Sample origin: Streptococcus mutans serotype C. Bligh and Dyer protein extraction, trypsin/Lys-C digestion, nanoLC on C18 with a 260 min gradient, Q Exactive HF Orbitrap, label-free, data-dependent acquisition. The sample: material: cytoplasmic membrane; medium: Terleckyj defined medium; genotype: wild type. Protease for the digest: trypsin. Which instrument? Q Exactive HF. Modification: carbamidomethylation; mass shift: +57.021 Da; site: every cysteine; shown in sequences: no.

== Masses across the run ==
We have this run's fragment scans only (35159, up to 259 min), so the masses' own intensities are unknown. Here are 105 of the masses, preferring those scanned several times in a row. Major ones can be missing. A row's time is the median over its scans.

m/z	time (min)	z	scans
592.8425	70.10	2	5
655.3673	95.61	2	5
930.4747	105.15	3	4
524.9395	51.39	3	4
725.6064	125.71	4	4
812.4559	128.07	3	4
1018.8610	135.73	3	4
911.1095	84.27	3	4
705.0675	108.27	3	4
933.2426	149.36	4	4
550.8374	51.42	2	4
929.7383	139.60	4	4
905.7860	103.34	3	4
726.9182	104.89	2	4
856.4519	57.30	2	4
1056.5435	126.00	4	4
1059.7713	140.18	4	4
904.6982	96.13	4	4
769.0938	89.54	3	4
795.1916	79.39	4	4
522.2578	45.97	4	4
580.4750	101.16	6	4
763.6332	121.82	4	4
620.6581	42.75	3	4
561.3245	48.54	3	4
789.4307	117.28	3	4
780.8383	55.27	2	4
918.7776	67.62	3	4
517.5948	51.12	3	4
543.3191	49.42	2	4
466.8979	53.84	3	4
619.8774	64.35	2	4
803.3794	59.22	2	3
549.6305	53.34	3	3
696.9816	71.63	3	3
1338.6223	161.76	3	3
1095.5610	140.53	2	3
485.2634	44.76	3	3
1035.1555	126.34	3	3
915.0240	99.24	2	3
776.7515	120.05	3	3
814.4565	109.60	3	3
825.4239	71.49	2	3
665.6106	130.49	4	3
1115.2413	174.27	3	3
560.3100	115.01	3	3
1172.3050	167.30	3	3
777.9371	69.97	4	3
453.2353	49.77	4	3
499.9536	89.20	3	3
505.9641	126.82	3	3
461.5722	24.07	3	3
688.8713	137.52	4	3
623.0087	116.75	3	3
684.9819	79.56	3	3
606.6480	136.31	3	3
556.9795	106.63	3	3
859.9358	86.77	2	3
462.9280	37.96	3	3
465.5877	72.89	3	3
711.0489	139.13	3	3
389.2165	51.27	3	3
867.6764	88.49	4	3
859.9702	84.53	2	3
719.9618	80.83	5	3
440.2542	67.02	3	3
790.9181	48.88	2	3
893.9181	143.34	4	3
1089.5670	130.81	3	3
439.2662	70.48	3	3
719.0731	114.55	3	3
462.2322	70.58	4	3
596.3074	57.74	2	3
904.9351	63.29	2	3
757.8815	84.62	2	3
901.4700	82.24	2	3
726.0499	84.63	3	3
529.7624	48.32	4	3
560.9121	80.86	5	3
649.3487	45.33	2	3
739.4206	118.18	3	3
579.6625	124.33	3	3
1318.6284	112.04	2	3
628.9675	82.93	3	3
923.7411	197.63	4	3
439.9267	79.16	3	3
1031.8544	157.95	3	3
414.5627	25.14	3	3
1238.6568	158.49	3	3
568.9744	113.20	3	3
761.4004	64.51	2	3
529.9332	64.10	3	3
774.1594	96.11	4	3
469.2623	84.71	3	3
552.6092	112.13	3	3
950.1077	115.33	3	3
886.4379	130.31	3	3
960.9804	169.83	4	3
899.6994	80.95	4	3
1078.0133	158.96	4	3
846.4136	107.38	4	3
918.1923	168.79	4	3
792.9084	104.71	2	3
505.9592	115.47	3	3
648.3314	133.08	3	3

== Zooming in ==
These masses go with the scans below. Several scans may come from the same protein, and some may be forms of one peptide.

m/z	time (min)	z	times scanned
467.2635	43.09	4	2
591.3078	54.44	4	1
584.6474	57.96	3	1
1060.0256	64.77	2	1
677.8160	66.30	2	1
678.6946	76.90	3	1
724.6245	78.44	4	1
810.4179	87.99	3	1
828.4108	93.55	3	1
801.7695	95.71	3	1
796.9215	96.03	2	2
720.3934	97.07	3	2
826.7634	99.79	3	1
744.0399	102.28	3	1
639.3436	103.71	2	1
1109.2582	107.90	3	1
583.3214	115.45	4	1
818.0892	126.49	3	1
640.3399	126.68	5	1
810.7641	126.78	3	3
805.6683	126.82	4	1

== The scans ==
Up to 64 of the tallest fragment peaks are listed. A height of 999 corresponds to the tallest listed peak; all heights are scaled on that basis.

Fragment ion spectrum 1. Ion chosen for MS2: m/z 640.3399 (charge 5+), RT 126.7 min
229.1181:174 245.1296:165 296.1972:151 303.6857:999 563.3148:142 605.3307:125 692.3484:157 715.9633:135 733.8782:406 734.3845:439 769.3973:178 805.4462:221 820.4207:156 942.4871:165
Peak labels:
563.3148  y5
692.3484  y6 +E
805.4462  y7 +L
942.4871  y8 +H
605.3307  y11++ +GPL
733.8782  y14++ +GEA
769.3973  y15++ +A
229.1181  b2 +DL
245.1296  internal PF
734.3845  y14++ isotope
Interpretation: DLSGVTSTQISLPFITAGEAGPLHLETSLSR
Estimated probability: 90%

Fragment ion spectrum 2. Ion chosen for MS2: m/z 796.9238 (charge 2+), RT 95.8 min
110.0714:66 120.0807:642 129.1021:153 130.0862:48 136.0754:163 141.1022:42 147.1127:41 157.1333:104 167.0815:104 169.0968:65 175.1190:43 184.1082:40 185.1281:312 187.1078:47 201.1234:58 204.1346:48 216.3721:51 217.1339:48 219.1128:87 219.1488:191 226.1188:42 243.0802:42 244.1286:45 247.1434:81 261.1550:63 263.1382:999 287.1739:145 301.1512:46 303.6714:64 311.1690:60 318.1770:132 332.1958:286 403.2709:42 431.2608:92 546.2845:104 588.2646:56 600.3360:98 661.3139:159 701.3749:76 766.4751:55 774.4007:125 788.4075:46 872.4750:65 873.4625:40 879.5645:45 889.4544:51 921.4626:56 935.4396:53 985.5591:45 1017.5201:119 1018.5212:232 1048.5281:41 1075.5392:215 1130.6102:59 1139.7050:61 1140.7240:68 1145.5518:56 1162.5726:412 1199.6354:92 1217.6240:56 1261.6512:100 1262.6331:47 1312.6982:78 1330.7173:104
Peak labels:
263.1382  y2 +PF
244.1286  b2 +KD
600.3360  b6
701.3749  b7 +T
788.4075  b8 +S
889.4544  b9 +T
1017.5201  b10 +Q
1130.6102  b11 +I
1217.6240  b12 +S
1330.7173  b13 +L
226.1188  b2-H2O
1199.6354  b12-H2O
1312.6982  b13-H2O
120.0807  F immonium
Interpretation: KDLSGVTSTQISLPF
Estimated probability: 99%

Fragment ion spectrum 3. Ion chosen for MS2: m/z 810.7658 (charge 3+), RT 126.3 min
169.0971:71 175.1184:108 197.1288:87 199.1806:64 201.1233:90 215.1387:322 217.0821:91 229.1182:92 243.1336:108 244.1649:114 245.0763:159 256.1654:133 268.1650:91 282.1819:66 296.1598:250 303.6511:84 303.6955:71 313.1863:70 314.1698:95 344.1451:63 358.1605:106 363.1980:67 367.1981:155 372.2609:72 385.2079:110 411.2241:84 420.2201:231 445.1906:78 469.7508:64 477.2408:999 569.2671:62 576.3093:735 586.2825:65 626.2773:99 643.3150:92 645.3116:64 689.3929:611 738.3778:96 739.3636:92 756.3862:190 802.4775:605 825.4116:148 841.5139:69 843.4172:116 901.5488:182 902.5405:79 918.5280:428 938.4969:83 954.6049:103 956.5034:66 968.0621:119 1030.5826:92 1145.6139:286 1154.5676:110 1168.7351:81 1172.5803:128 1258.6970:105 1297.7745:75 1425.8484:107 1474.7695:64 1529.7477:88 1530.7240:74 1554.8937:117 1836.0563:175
Peak labels:
175.1184  y1 +R
363.1980  y3 +ST
420.2201  y4 +G
477.2408  y5 +G
576.3093  y6 +V
689.3929  y7 +L
802.4775  y8 +I
901.5488  y9 +V
1030.5826  y10 +E
1145.6139  y11 +D
1258.6970  y12 +I
1474.7695  y14 +SE
313.1863  b3 +QAL
586.2825  b6 +SDA
756.3862  b8 +GL
843.4172  b9 +S
956.5034  b10 +L
1172.5803  b12 +SE
296.1598  b3-NH3
626.2773  b7-NH3
738.3778  b8-H2O
739.3636  b8-NH3
825.4116  b9-H2O
938.4969  b10-H2O
1154.5676  b12-H2O
201.1233  internal LS
217.0821  internal SE
229.1182  internal ID
245.0763  internal DE
344.1451  internal DEV
358.1605  internal EID
445.1906  internal SEID
Interpretation: QALSDAGLSLSEIDEVILVGGSTR
Estimated probability: 99%
Another precursor seems to contribute: EIAAIVPALEQETILNLLEKPK, charge 3, m/z 811.47; its peaks: b2 243.1336, y2 244.1649, b3 314.1698, y3 372.2609, b4 385.2079, y7 841.5139, y10 1168.7351, y11 1297.7745, y16 1836.0563

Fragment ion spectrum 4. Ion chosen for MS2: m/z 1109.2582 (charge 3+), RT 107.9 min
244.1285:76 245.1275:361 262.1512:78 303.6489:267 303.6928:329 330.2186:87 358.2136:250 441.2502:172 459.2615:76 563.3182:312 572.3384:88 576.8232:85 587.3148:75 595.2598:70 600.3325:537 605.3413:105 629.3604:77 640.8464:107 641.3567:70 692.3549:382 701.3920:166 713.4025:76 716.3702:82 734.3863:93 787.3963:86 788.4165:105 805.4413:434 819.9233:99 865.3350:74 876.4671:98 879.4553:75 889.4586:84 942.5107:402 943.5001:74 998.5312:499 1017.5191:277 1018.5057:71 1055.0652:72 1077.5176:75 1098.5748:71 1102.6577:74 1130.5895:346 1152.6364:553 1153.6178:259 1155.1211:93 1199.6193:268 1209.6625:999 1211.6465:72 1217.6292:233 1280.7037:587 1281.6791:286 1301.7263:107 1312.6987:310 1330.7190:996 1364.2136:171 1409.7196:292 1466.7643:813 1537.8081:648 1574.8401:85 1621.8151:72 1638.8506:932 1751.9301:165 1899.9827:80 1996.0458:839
Relative to scan 1, the neutral mass is about 128.09 Da heavier. Recurring here: that scan's y5, y6, y7 and y11++.
Peak labels:
262.1512  y2 +SR
563.3182  y5 +TSL
692.3549  y6 +E
805.4413  y7 +L
942.5107  y8 +H
1152.6364  y10 +PL
576.8232  y10++
1209.6625  y11 +G
605.3413  y11++
1280.7037  y12 +A
640.8464  y12++
1409.7196  y13 +E
1466.7643  y14 +G
1537.8081  y15 +A
1638.8506  y16 +T
819.9233  y16++
1751.9301  y17 +I
876.4671  y17++
1996.0458  y19 +PF
998.5312  y19++
1055.0652  y20++ +L
1098.5748  y21++ +S
1155.1211  y22++ +I
244.1285  b2 +KD
600.3325  b6
701.3920  b7 +T
788.4165  b8 +S
889.4586  b9 +T
1017.5191  b10 +Q
1130.5895  b11 +I
1217.6292  b12 +S
1330.7190  b13 +L
1574.8401  b15 +PF
245.1275  y2-NH3
358.2136  y3-NH3
1621.8151  y16-NH3
1199.6193  b12-H2O
1312.6987  b13-H2O
1899.9827  b19-NH3
572.3384  a6
459.2615  internal PFIT
587.3148  internal PFITAG
Interpretation: KDLSGVTSTQISLPFITAGEAGPLHLETSLSR
Estimated probability: 99%

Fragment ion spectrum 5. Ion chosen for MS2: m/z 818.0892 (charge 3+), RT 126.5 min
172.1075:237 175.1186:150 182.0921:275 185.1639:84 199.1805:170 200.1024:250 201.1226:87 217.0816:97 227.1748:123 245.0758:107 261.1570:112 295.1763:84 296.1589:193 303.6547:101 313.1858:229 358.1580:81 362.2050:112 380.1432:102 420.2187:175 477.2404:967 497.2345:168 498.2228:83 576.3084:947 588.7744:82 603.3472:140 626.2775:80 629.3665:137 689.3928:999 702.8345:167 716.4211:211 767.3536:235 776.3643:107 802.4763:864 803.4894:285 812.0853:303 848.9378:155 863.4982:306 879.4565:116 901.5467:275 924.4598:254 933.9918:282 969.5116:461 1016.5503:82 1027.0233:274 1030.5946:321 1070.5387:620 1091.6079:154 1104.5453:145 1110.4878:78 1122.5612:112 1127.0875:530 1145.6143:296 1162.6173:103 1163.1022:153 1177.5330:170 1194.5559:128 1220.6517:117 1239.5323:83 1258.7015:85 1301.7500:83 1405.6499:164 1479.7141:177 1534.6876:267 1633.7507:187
Relative to scan 3, the neutral mass is about 21.97 Da heavier. Recurring here: scan 3's y5, y6, y7, y8, y9, y10, y11 and y12. Moved by the same mass: that scan's b12 to 1194.5559.
Peak labels:
175.1186  y1 +R
420.2187  y4 +GST
477.2404  y5 +G
576.3084  y6 +V
689.3928  y7 +L
802.4763  y8 +I
901.5467  y9 +V
1030.5946  y10 +E
1145.6143  y11 +D
1258.7015  y12 +I
848.9378  y16++
933.9918  y18++ +GL
969.5116  y19++ +A
1027.0233  y20++ +D
1070.5387  y21++ +S
1127.0875  y22++ +L
200.1024  b2 +QA
313.1858  b3 +L
1194.5559  b12
1479.7141  y14-NH3
182.0921  b2-H2O
295.1763  b3-H2O
296.1589  b3-NH3
497.2345  b5-H2O
498.2228  b5-NH3
626.2775  b7-NH3
1177.5330  b12-NH3
1405.6499  b14-NH3
1534.6876  b15-NH3
1633.7507  b16-NH3
172.1075  a2
812.0853  precursor-H2O+++
199.1805  internal IL-CO
201.1226  internal LS
217.0816  internal DE-CO
227.1748  internal IL
245.0758  internal DE
358.1580  internal IDE
380.1432  internal E[+21.9819]ID
Interpretation: QALSDAGLSLSEIDEVILVGGSTR + a sodium ion in place of a proton (+21.982 Da) (site open)
Estimated probability: 90%

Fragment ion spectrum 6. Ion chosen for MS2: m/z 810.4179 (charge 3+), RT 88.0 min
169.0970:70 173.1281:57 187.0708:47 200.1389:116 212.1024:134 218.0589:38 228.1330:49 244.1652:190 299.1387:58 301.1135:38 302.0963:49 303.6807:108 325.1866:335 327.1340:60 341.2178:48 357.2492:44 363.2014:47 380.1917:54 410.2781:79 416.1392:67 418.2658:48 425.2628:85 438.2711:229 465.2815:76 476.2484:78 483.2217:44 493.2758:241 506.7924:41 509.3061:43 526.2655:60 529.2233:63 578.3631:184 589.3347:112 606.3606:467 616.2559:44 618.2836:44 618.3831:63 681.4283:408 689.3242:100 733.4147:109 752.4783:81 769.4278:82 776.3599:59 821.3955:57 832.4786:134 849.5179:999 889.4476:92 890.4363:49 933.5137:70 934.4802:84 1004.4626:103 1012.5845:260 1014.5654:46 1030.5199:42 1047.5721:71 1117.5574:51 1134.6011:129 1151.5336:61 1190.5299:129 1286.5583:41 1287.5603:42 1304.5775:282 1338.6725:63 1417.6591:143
Peak labels:
244.1652  y2 +PK
357.2492  y3 +L
681.4283  y6 +PNL
341.2178  y6++
849.5179  y8 +PA
425.2628  y8++
1012.5845  y9 +Y
506.7924  y9++
200.1389  b2 +AK
363.2014  b3 +Y
526.2655  b4 +Y
689.3242  b5 +Y
776.3599  b6 +S
889.4476  b7 +I
1004.4626  b8 +D
1190.5299  b10 +GE
1304.5775  b11 +N
1417.6591  b12 +I
1286.5583  b11-H2O
1287.5603  b11-NH3
169.0970  internal PA
187.0708  internal GE
212.1024  internal PN
228.1330  internal NI
299.1387  internal YY-CO
301.1135  internal GEN
302.0963  internal DGE
325.1866  internal PNL
327.1340  internal YY
380.1917  internal PAPN
416.1392  internal DGEN
438.2711  internal PNLL
493.2758  internal PAPNL
606.3606  internal PAPNLL
Interpretation: AKYYYSIDGENIYPAPNLLPK
Estimated probability: 99%

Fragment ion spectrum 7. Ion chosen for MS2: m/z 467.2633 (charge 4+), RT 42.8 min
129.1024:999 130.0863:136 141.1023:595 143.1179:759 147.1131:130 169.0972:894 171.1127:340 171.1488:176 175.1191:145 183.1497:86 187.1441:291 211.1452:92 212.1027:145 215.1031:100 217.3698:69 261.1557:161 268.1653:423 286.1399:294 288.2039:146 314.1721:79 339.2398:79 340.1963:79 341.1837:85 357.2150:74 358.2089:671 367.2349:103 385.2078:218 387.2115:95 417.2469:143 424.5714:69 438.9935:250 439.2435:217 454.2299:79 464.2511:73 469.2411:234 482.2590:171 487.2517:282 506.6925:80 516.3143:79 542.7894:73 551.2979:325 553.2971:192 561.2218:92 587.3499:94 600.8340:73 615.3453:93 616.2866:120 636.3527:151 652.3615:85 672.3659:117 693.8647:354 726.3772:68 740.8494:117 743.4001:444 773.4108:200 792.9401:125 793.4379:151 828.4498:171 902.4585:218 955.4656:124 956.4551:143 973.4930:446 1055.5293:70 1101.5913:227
Peak labels:
147.1131  y1 +K
261.1557  y2 +N
358.2089  y3 +P
487.2517  y4 +E
615.3453  y5 +K
672.3659  y6 +G
773.4108  y7 +T
387.2115  y7++
902.4585  y8 +E
973.4930  y9 +A
1101.5913  y10 +K
551.2979  y10++
600.8340  y11++ +V
636.3527  y12++ +A
424.5714  y12+++
693.8647  y13++ +D
743.4001  y14++ +V
792.9401  y15++ +V
828.4498  y16++ +A
438.9935  y17++++ +P
211.1452  b2 +IP
129.1024  y1-H2O
130.0863  y1-NH3
340.1963  y3-H2O
341.1837  y3-NH3
469.2411  y4-H2O
542.7894  y10-NH3++
183.1497  a2
268.1653  internal PAV
286.1399  internal VDA
314.1721  internal VVD
367.2349  internal PAVV
385.2078  internal AVVD
482.2590  internal PAVVD
553.2971  internal PAVVDA
439.2435  y17++++ isotope
793.4379  y15++ isotope
Interpretation: IPAVVDAVKAETGKEPNK
Estimated probability: 99%

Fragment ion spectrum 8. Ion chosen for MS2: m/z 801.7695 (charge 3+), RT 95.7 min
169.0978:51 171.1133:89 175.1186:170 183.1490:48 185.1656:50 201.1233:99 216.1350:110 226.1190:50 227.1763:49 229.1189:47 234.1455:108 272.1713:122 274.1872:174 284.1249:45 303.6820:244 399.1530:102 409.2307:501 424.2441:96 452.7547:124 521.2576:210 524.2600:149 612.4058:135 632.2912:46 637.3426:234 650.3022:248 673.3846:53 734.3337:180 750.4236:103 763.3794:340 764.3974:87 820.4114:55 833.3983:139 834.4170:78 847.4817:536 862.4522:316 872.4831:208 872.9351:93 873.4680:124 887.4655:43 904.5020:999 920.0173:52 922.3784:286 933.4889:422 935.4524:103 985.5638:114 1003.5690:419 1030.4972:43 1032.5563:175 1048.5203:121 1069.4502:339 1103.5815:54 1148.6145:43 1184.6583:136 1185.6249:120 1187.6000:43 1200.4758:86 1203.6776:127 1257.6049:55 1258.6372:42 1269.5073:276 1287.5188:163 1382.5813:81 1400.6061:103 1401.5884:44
Peak labels:
234.1455  y2 +SK
521.2576  y5 +GTE
650.3022  y6 +E
763.3794  y7 +L
862.4522  y8 +V
933.4889  y9 +A
1032.5563  y10 +V
1103.5815  y11 +A
216.1350  b2 +SK
612.4058  b6
632.2912  y6-H2O
Interpretation: SKIIGIDLGTTNSAVAVLEGTESK
Estimated probability: 90%

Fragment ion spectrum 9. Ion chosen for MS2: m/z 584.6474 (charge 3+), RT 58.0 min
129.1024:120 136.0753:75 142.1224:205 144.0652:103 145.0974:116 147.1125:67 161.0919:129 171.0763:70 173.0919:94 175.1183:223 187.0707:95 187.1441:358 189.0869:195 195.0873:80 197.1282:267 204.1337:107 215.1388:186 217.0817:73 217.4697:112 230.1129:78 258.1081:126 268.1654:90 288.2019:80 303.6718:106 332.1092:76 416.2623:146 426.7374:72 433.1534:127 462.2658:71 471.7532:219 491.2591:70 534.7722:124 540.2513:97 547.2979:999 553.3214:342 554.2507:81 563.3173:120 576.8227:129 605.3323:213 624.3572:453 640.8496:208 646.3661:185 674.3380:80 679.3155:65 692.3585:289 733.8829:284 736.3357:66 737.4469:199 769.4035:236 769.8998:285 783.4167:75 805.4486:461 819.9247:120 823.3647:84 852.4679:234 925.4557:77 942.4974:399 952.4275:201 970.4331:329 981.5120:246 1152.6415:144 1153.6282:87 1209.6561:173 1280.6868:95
Compared with scan 1, the neutral mass is about 1445.74 Da lighter. Shared peaks include that scan's y5, y6, y7, y8, y11++, y14++ and y15++.
Peak labels:
175.1183  y1 +R
462.2658  y4 +SLS
563.3173  y5 +T
692.3585  y6 +E
805.4486  y7 +L
942.4974  y8 +H
471.7532  y8++
1152.6415  y10 +PL
576.8227  y10++
1209.6561  y11 +G
605.3323  y11++
1280.6868  y12 +A
640.8496  y12++
733.8829  y14++ +GE
769.4035  y15++ +A
819.9247  y16++ +T
215.1388  b2 +IT
674.3380  y6-H2O
197.1282  b2-H2O
268.1654  b3-H2O
187.1441  a2
230.1129  internal TAG
258.1081  internal AGE
769.8998  y15++ isotope
Interpretation: ITAGEAGPLHLETSLSR
Estimated probability: 99%

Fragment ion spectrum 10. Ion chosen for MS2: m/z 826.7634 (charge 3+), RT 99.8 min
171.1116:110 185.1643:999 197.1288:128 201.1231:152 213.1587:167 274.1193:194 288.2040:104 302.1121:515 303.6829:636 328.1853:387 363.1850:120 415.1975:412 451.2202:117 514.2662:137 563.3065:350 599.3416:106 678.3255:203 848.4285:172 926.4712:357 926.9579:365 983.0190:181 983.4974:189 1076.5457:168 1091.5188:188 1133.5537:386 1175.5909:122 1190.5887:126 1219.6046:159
Peak labels:
363.1850  y3 +TDK
563.3065  y5 +LS
678.3255  y6 +D
848.4285  y8 +GI
1091.5188  y10 +EN
1219.6046  y11 +K
926.4712  y16++
983.0190  y17++ +L
1133.5537  y19++ +DW
213.1587  b2 +VI
328.1853  b3 +D
514.2662  b4 +W
185.1643  a2
171.1116  internal GI
201.1231  internal LS
274.1193  internal DW-CO
302.1121  internal DW
415.1975  internal IDW
Interpretation: VIDWLVEEFKKENGIDLSTDK
Estimated probability: 99%

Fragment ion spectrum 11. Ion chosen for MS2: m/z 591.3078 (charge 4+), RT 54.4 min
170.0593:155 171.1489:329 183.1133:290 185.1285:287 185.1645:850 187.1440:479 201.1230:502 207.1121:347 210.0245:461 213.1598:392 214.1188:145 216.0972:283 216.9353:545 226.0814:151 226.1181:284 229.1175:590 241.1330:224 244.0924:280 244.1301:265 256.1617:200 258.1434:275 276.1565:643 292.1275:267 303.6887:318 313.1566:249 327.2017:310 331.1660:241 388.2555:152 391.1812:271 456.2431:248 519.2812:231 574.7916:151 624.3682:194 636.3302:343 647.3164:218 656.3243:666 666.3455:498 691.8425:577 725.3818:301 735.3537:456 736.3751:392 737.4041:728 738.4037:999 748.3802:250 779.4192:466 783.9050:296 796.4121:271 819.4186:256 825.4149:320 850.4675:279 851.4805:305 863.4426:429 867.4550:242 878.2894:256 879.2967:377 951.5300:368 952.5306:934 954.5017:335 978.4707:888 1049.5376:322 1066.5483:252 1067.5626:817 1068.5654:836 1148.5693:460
Peak labels:
276.1565  y2 +EK
391.1812  y3 +D
519.2812  y4 +K
735.3537  y6 +TD
863.4426  y7 +K
978.4707  y8 +D
1148.5693  y10 +GL
574.7916  y10++
656.3243  y11++ +Y
691.8425  y12++ +A
748.3802  y13++ +L
783.9050  y14++ +A
819.4186  y15++ +A
636.3302  y18+++ +PTA
213.1598  b2 +IV
327.2017  b3 +N
456.2431  b4 +E
725.3818  b7 +PTA
796.4121  b8 +A
867.4550  b9 +A
258.1434  y2-H2O
647.3164  y11-H2O++
185.1645  a2
214.1188  internal AAA
226.1181  internal TAA-H2O
244.1301  internal TAA
292.1275  internal AYG
Interpretation: IVNEPTAAALAYGLDKTDKDEK
Estimated probability: 99%

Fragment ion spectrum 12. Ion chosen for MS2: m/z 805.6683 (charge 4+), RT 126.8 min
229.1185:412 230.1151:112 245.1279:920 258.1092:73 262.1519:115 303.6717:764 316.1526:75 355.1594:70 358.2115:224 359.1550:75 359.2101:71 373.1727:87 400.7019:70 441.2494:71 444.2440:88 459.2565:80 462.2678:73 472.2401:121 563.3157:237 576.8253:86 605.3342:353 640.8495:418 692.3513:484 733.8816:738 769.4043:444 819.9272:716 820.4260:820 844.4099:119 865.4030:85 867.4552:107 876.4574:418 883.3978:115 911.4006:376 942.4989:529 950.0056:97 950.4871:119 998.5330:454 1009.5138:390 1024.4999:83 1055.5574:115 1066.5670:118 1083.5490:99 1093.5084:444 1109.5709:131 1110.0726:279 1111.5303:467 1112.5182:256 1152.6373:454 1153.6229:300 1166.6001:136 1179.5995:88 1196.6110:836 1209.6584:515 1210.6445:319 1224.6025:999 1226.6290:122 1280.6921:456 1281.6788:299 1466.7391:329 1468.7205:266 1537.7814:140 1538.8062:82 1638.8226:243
Peak labels: no assignments
Interpretation: no reliable match

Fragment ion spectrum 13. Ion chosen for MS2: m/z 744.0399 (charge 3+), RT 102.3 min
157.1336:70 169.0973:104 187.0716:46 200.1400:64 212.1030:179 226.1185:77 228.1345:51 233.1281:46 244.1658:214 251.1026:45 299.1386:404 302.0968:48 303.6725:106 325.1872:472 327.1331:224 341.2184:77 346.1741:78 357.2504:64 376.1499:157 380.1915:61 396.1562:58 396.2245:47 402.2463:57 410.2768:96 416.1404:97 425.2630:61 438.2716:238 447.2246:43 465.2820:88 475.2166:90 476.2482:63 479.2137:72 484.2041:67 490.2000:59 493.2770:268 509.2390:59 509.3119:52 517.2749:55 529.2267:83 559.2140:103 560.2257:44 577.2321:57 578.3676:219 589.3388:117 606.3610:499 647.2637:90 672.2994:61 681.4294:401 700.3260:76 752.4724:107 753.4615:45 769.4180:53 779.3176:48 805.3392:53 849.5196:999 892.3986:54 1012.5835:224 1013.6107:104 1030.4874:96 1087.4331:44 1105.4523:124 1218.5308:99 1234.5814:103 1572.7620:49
Against scan 6, this peptide measures about 199.13 Da lighter. Shared peaks include scan 6's y2, y3, y6, y6++, y8, y8++ and y9. Shifted by that mass: that scan's b4 to 327.1331 (b2 here), b5 to 490.2000 (b3 here), b6 to 577.2321 (b4 here), b8 to 805.3392 (b6 here), b11 to 1105.4523 (b9 here).
Peak labels:
244.1658  y2 +PK
357.2504  y3 +L
681.4294  y6 +PNL
341.2184  y6++
752.4724  y7 +A
849.5196  y8 +P
425.2630  y8++
1012.5835  y9 +Y
327.1331  b2 +YY
490.2000  b3 +Y
577.2321  b4 +S
805.3392  b6 +ID
1105.4523  b9 +GEN
1218.5308  b10 +I
559.2140  b4-H2O
672.2994  b5-H2O
1087.4331  b9-H2O
299.1386  a2
169.0973  internal PA
187.0716  internal GE
200.1400  internal NI-CO
212.1030  internal PN
228.1345  internal NI
251.1026  internal YS
302.0968  internal DGE
325.1872  internal PNL
380.1915  internal PAPN
396.2245  internal APNL
416.1404  internal DGEN
438.2716  internal PNLL
479.2137  internal YSID
493.2770  internal PAPNL
606.3610  internal PAPNLL
Interpretation: YYYSIDGENIYPAPNLLPK
Estimated probability: 99%

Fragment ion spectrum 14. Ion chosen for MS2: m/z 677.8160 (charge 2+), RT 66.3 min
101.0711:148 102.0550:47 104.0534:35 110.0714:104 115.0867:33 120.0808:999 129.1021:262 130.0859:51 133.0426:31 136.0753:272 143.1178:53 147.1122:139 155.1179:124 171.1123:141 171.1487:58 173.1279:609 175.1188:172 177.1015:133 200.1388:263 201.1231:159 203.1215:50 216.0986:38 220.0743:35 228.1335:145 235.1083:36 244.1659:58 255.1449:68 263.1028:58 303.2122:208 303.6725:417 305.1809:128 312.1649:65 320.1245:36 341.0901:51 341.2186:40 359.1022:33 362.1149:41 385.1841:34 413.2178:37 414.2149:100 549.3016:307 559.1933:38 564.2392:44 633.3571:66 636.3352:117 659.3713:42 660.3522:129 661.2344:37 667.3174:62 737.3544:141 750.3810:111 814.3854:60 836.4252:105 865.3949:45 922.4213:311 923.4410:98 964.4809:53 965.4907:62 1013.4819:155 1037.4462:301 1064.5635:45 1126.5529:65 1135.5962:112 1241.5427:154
Peak labels:
147.1122  y1 +K
305.1809  y3 +SA
549.3016  y5 +PF
636.3352  y6 +S
750.3810  y7 +N
865.3949  y8 +D
922.4213  y9 +G
1037.4462  y10 +D
1241.5427  y12 +GF
171.1123  b2 +LG
129.1021  y1-H2O
130.0859  y1-NH3
200.1388  y2-H2O
201.1231  y2-NH3
143.1178  a2
320.1245  internal GFD
120.0808  F immonium
Interpretation: LGFDGDNSPFSAK
Estimated probability: 99%

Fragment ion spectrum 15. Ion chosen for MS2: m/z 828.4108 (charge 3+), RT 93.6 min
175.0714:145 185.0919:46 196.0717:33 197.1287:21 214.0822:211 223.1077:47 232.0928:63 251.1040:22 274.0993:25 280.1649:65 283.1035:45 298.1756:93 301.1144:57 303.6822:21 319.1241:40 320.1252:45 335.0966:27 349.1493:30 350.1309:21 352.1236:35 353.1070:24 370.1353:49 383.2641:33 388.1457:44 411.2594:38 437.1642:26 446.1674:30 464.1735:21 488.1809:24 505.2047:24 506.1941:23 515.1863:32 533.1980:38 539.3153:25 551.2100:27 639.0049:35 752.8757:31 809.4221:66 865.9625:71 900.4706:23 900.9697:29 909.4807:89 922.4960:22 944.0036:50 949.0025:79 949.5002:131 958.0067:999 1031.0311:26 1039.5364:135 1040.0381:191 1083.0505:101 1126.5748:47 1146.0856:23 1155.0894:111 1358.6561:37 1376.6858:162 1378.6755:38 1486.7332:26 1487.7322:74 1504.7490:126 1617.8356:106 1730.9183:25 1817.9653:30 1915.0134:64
Peak labels: no assignments
Interpretation: not identified

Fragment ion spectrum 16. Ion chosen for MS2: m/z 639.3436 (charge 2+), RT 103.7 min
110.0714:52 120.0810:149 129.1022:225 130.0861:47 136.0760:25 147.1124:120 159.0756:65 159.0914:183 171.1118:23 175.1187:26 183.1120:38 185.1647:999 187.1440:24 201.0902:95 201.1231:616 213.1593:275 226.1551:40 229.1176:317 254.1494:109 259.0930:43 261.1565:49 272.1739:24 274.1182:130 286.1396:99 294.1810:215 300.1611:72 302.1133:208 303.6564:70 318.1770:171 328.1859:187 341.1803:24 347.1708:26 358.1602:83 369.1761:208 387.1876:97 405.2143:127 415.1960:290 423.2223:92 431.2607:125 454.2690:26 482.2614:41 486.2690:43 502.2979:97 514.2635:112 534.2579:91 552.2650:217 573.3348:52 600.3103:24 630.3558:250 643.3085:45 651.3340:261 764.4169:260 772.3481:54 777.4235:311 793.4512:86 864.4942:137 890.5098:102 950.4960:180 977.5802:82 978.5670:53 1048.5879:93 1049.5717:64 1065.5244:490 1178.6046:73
Compared with scan 10, the neutral mass is about 1200.60 Da lighter. Recurring here: scan 10's b2, b3 and b4.
Peak labels:
147.1124  y1 +K
294.1810  y2 +F
423.2223  y3 +E
552.2650  y4 +E
651.3340  y5 +V
764.4169  y6 +L
950.4960  y7 +W
1065.5244  y8 +D
1178.6046  y9 +I
213.1593  b2 +VI
328.1859  b3 +D
514.2635  b4 +W
129.1022  y1-H2O
130.0861  y1-NH3
405.2143  y3-H2O
534.2579  y4-H2O
185.1647  a2
486.2690  a4
201.1231  internal ID-CO
229.1176  internal ID
259.0930  internal EE
274.1182  internal DW-CO
302.1133  internal DW
358.1602  internal VEE
415.1960  internal IDW
120.0810  F immonium
159.0914  W immonium
Interpretation: VIDWLVEEFK
Estimated probability: 99%

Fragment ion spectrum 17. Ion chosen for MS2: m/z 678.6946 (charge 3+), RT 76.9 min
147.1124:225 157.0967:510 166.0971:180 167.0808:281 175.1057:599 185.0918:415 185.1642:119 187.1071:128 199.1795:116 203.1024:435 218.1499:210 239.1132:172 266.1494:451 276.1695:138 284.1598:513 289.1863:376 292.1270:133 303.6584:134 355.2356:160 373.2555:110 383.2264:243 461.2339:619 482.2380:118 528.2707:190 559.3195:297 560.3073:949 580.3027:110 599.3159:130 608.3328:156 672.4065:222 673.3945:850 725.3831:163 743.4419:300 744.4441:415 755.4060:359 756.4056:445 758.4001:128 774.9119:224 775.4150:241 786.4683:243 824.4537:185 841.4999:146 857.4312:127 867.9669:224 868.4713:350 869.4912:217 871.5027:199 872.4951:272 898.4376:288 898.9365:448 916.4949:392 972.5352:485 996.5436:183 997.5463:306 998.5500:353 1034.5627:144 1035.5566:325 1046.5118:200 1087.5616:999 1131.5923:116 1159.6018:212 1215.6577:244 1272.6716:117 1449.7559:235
Peak labels:
147.1124  y1 +K
218.1499  y2 +A
289.1863  y3 +A
461.2339  y5 +GD
560.3073  y6 +V
673.3945  y7 +I
786.4683  y8 +I
972.5352  y10 +GE
1087.5616  y11 +N[+0.9840]
1215.6577  y12 +K
608.3328  y12++
1449.7559  y14 +SF
725.3831  y14++
774.9119  y15++ +V
824.4537  y16++ +V
867.9669  y17++ +S
916.4949  y18++ +P
203.1024  b2 +TT
185.0918  b2-H2O
175.1057  a2
157.0967  internal VG
187.1071  internal SV
266.1494  internal PSV-H2O
276.1695  internal FK
284.1598  internal PSV
383.2264  internal PSVV
775.4150  y15++ isotope
868.4713  y17++ isotope
Interpretation: TTPSVVSFKN[+0.9840]GEIIVGDAAK
Estimated probability: 99%

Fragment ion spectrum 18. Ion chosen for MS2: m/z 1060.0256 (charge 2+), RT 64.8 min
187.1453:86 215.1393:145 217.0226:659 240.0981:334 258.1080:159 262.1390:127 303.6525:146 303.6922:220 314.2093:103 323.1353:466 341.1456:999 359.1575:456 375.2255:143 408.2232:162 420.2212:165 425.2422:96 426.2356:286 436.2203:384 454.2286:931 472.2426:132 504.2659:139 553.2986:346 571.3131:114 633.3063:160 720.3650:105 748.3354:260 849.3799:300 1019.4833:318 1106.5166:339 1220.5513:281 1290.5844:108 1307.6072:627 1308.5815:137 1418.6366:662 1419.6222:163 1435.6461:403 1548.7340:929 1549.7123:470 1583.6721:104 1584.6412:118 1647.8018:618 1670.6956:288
Peak labels:
262.1390  y2 +DK
375.2255  y3 +I
504.2659  y4 +E
633.3063  y5 +E
748.3354  y6 +D
849.3799  y7 +T
1019.4833  y9 +GL
1106.5166  y10 +S
1220.5513  y11 +N
1307.6072  y12 +S
1435.6461  y13 +Q
1548.7340  y14 +I
1647.8018  y15 +V
258.1080  b2 +EQ
359.1575  b3 +T
472.2426  b4 +I
571.3131  b5 +V
1418.6366  y13-NH3
240.0981  b2-H2O
341.1456  b3-H2O
454.2286  b4-H2O
553.2986  b5-H2O
187.1453  internal TI-CO
215.1393  internal TI
314.2093  internal TIV
Interpretation: EQTIVIQSNSGLTDEEIDK
Estimated probability: 99%

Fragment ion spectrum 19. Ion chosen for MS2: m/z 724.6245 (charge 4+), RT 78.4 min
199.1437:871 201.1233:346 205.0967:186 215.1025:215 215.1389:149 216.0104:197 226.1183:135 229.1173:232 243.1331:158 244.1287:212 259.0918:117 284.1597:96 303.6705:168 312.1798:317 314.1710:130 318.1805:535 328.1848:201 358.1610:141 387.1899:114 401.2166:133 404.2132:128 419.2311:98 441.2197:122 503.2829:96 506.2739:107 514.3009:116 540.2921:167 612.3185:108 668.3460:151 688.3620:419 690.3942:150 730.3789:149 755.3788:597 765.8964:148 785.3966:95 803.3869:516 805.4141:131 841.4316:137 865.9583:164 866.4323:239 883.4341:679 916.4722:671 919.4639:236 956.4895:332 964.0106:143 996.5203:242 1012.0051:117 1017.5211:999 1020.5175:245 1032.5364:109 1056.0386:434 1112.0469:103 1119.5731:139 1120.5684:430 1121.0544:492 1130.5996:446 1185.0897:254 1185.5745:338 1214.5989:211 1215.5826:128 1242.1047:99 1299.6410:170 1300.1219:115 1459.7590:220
Peak labels: no assignments
Interpretation: not identified
Several fragments fit a peptide of similar m/z: FGILTLDGQVQEK, charge 2, m/z 724.39; its peaks: b2 205.0967, b3 318.1805, y3 404.2132, y4 503.2829, y6 688.3620, y7 803.3869, y8 916.4722, y9 1017.5211, y10 1130.5996

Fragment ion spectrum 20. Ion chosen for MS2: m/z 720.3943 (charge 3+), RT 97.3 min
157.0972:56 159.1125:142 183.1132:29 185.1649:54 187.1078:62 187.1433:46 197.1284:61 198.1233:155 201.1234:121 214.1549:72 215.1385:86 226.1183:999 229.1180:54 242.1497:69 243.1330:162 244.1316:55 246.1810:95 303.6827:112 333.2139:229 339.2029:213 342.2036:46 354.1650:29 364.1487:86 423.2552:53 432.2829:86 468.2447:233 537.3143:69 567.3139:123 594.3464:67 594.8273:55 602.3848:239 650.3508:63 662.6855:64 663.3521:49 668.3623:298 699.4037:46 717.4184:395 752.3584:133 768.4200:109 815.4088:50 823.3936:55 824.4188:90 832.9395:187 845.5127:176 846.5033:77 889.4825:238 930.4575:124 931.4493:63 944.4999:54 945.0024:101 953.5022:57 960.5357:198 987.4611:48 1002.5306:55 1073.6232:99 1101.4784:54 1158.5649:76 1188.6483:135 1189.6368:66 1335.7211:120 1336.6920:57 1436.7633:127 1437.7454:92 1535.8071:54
Peak labels:
246.1810  y2 +VK
333.2139  y3 +S
432.2829  y4 +V
602.3848  y6 +GI
717.4184  y7 +N[+0.9840]
845.5127  y8 +K
423.2552  y8++
960.5357  y9 +D
1073.6232  y10 +I
537.3143  y10++
1188.6483  y11 +D
594.8273  y11++
1335.7211  y12 +F
668.3623  y12++
1436.7633  y13 +T
768.4200  y14++ +V
832.9395  y15++ +E
889.4825  y16++ +I
953.5022  y17++ +Q
157.0972  b2 +GV
699.4037  y7-H2O
824.4188  y15-NH3++
944.4999  y17-H2O++
945.0024  y17-NH3++
159.1125  internal VS-CO
183.1132  internal VT-H2O
187.1078  internal VS
197.1284  internal VP
198.1233  internal PQ-CO
201.1234  internal VT
214.1549  internal QI-CO
215.1385  internal IE-CO
226.1183  internal PQ
229.1180  internal EV
242.1497  internal QI
243.1330  internal IE
244.1316  internal DK
339.2029  internal PQI
342.2036  internal IEV
364.1487  internal TFD
468.2447  internal PQIE
567.3139  internal PQIEV
Interpretation: GVPQIEVTFDIDKN[+0.9840]GIVSVK
Estimated probability: 99%

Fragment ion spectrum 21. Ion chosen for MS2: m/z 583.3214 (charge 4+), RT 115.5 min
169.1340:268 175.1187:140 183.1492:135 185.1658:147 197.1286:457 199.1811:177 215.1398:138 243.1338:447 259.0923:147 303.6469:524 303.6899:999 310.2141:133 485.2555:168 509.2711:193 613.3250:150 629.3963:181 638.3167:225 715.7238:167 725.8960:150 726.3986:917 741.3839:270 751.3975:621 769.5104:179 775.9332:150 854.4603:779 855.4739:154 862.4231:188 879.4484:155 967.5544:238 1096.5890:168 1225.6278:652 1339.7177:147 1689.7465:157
Peak labels:
509.2711  y4
638.3167  y5 +E
751.3975  y6 +L
879.4484  y7 +Q
613.3250  b5
741.3839  b6 +Q
854.4603  b7 +L
967.5544  b8 +L
1096.5890  b9 +E
1225.6278  b10 +E
726.3986  b12++ +LI
862.4231  y7-NH3
185.1658  a2
243.1338  internal LE
259.0923  internal EE
485.2555  internal LLEE
Interpretation: VLRDEQLLEELIQLEAYQK
Estimated probability: 99%

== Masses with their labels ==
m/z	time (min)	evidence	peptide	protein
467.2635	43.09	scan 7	IPAVVDAVKAETGKEPNK	dnaK
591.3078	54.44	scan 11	IVNEPTAAALAYGLDKTDKDEK	dnaK
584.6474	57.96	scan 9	ITAGEAGPLHLETSLSR	dnaK
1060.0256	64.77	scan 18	EQTIVIQSNSGLTDEEIDK	dnaK
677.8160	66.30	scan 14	LGFDGDNSPFSAK	ABC-F family ATP-binding cassette domain-containing protein (A0AAX1K5J2)
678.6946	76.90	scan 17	TTPSVVSFKN[+0.9840]GEIIVGDAAK	dnaK
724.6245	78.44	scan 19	no label	-
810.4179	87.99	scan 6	AKYYYSIDGENIYPAPNLLPK	Septum formation initiator family protein (A0AAX1K1V6)
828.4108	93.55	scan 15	no label	-
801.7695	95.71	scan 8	SKIIGIDLGTTNSAVAVLEGTESK	dnaK
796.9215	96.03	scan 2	KDLSGVTSTQISLPF	dnaK
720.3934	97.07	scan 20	GVPQIEVTFDIDKN[+0.9840]GIVSVK	dnaK
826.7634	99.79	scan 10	VIDWLVEEFKKENGIDLSTDK	dnaK
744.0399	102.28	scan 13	YYYSIDGENIYPAPNLLPK	Septum formation initiator family protein (A0AAX1K1V6)
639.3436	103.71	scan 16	VIDWLVEEFK	dnaK
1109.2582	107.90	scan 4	KDLSGVTSTQISLPFITAGEAGPLHLETSLSR	dnaK
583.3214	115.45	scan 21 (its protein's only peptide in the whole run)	VLRDEQLLEELIQLEAYQK	5-formyltetrahydrofolate cyclo-ligase (A0AAX1K0P5) (rests on one peptide)
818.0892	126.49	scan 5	QALSDAGLSLSEIDEVILVGGSTR, carrying a sodium ion in place of a proton (+21.982 Da) at an undetermined site	dnaK
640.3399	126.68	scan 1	DLSGVTSTQISLPFITAGEAGPLHLETSLSR	dnaK
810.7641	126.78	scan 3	QALSDAGLSLSEIDEVILVGGSTR	dnaK
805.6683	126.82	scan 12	no label	-

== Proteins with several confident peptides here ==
- Scans 1, 2, 3, 4, 5, 7, 8, 9, 10, 11, 16, 17, 18 and 20: 13 peptides of Chaperone protein DnaK (dnaK, O06942). These scans cover residues 2-25, 35-54, 142-163, 206-226, 241-272, 292-333, 438-457 and 466-484 of its 612 residues.
- Scans 6 and 13: 2 peptides of Septum formation initiator family protein (IGS65_007645, A0AAX1K1V6). These scans cover residues 103-123 of its 123 residues.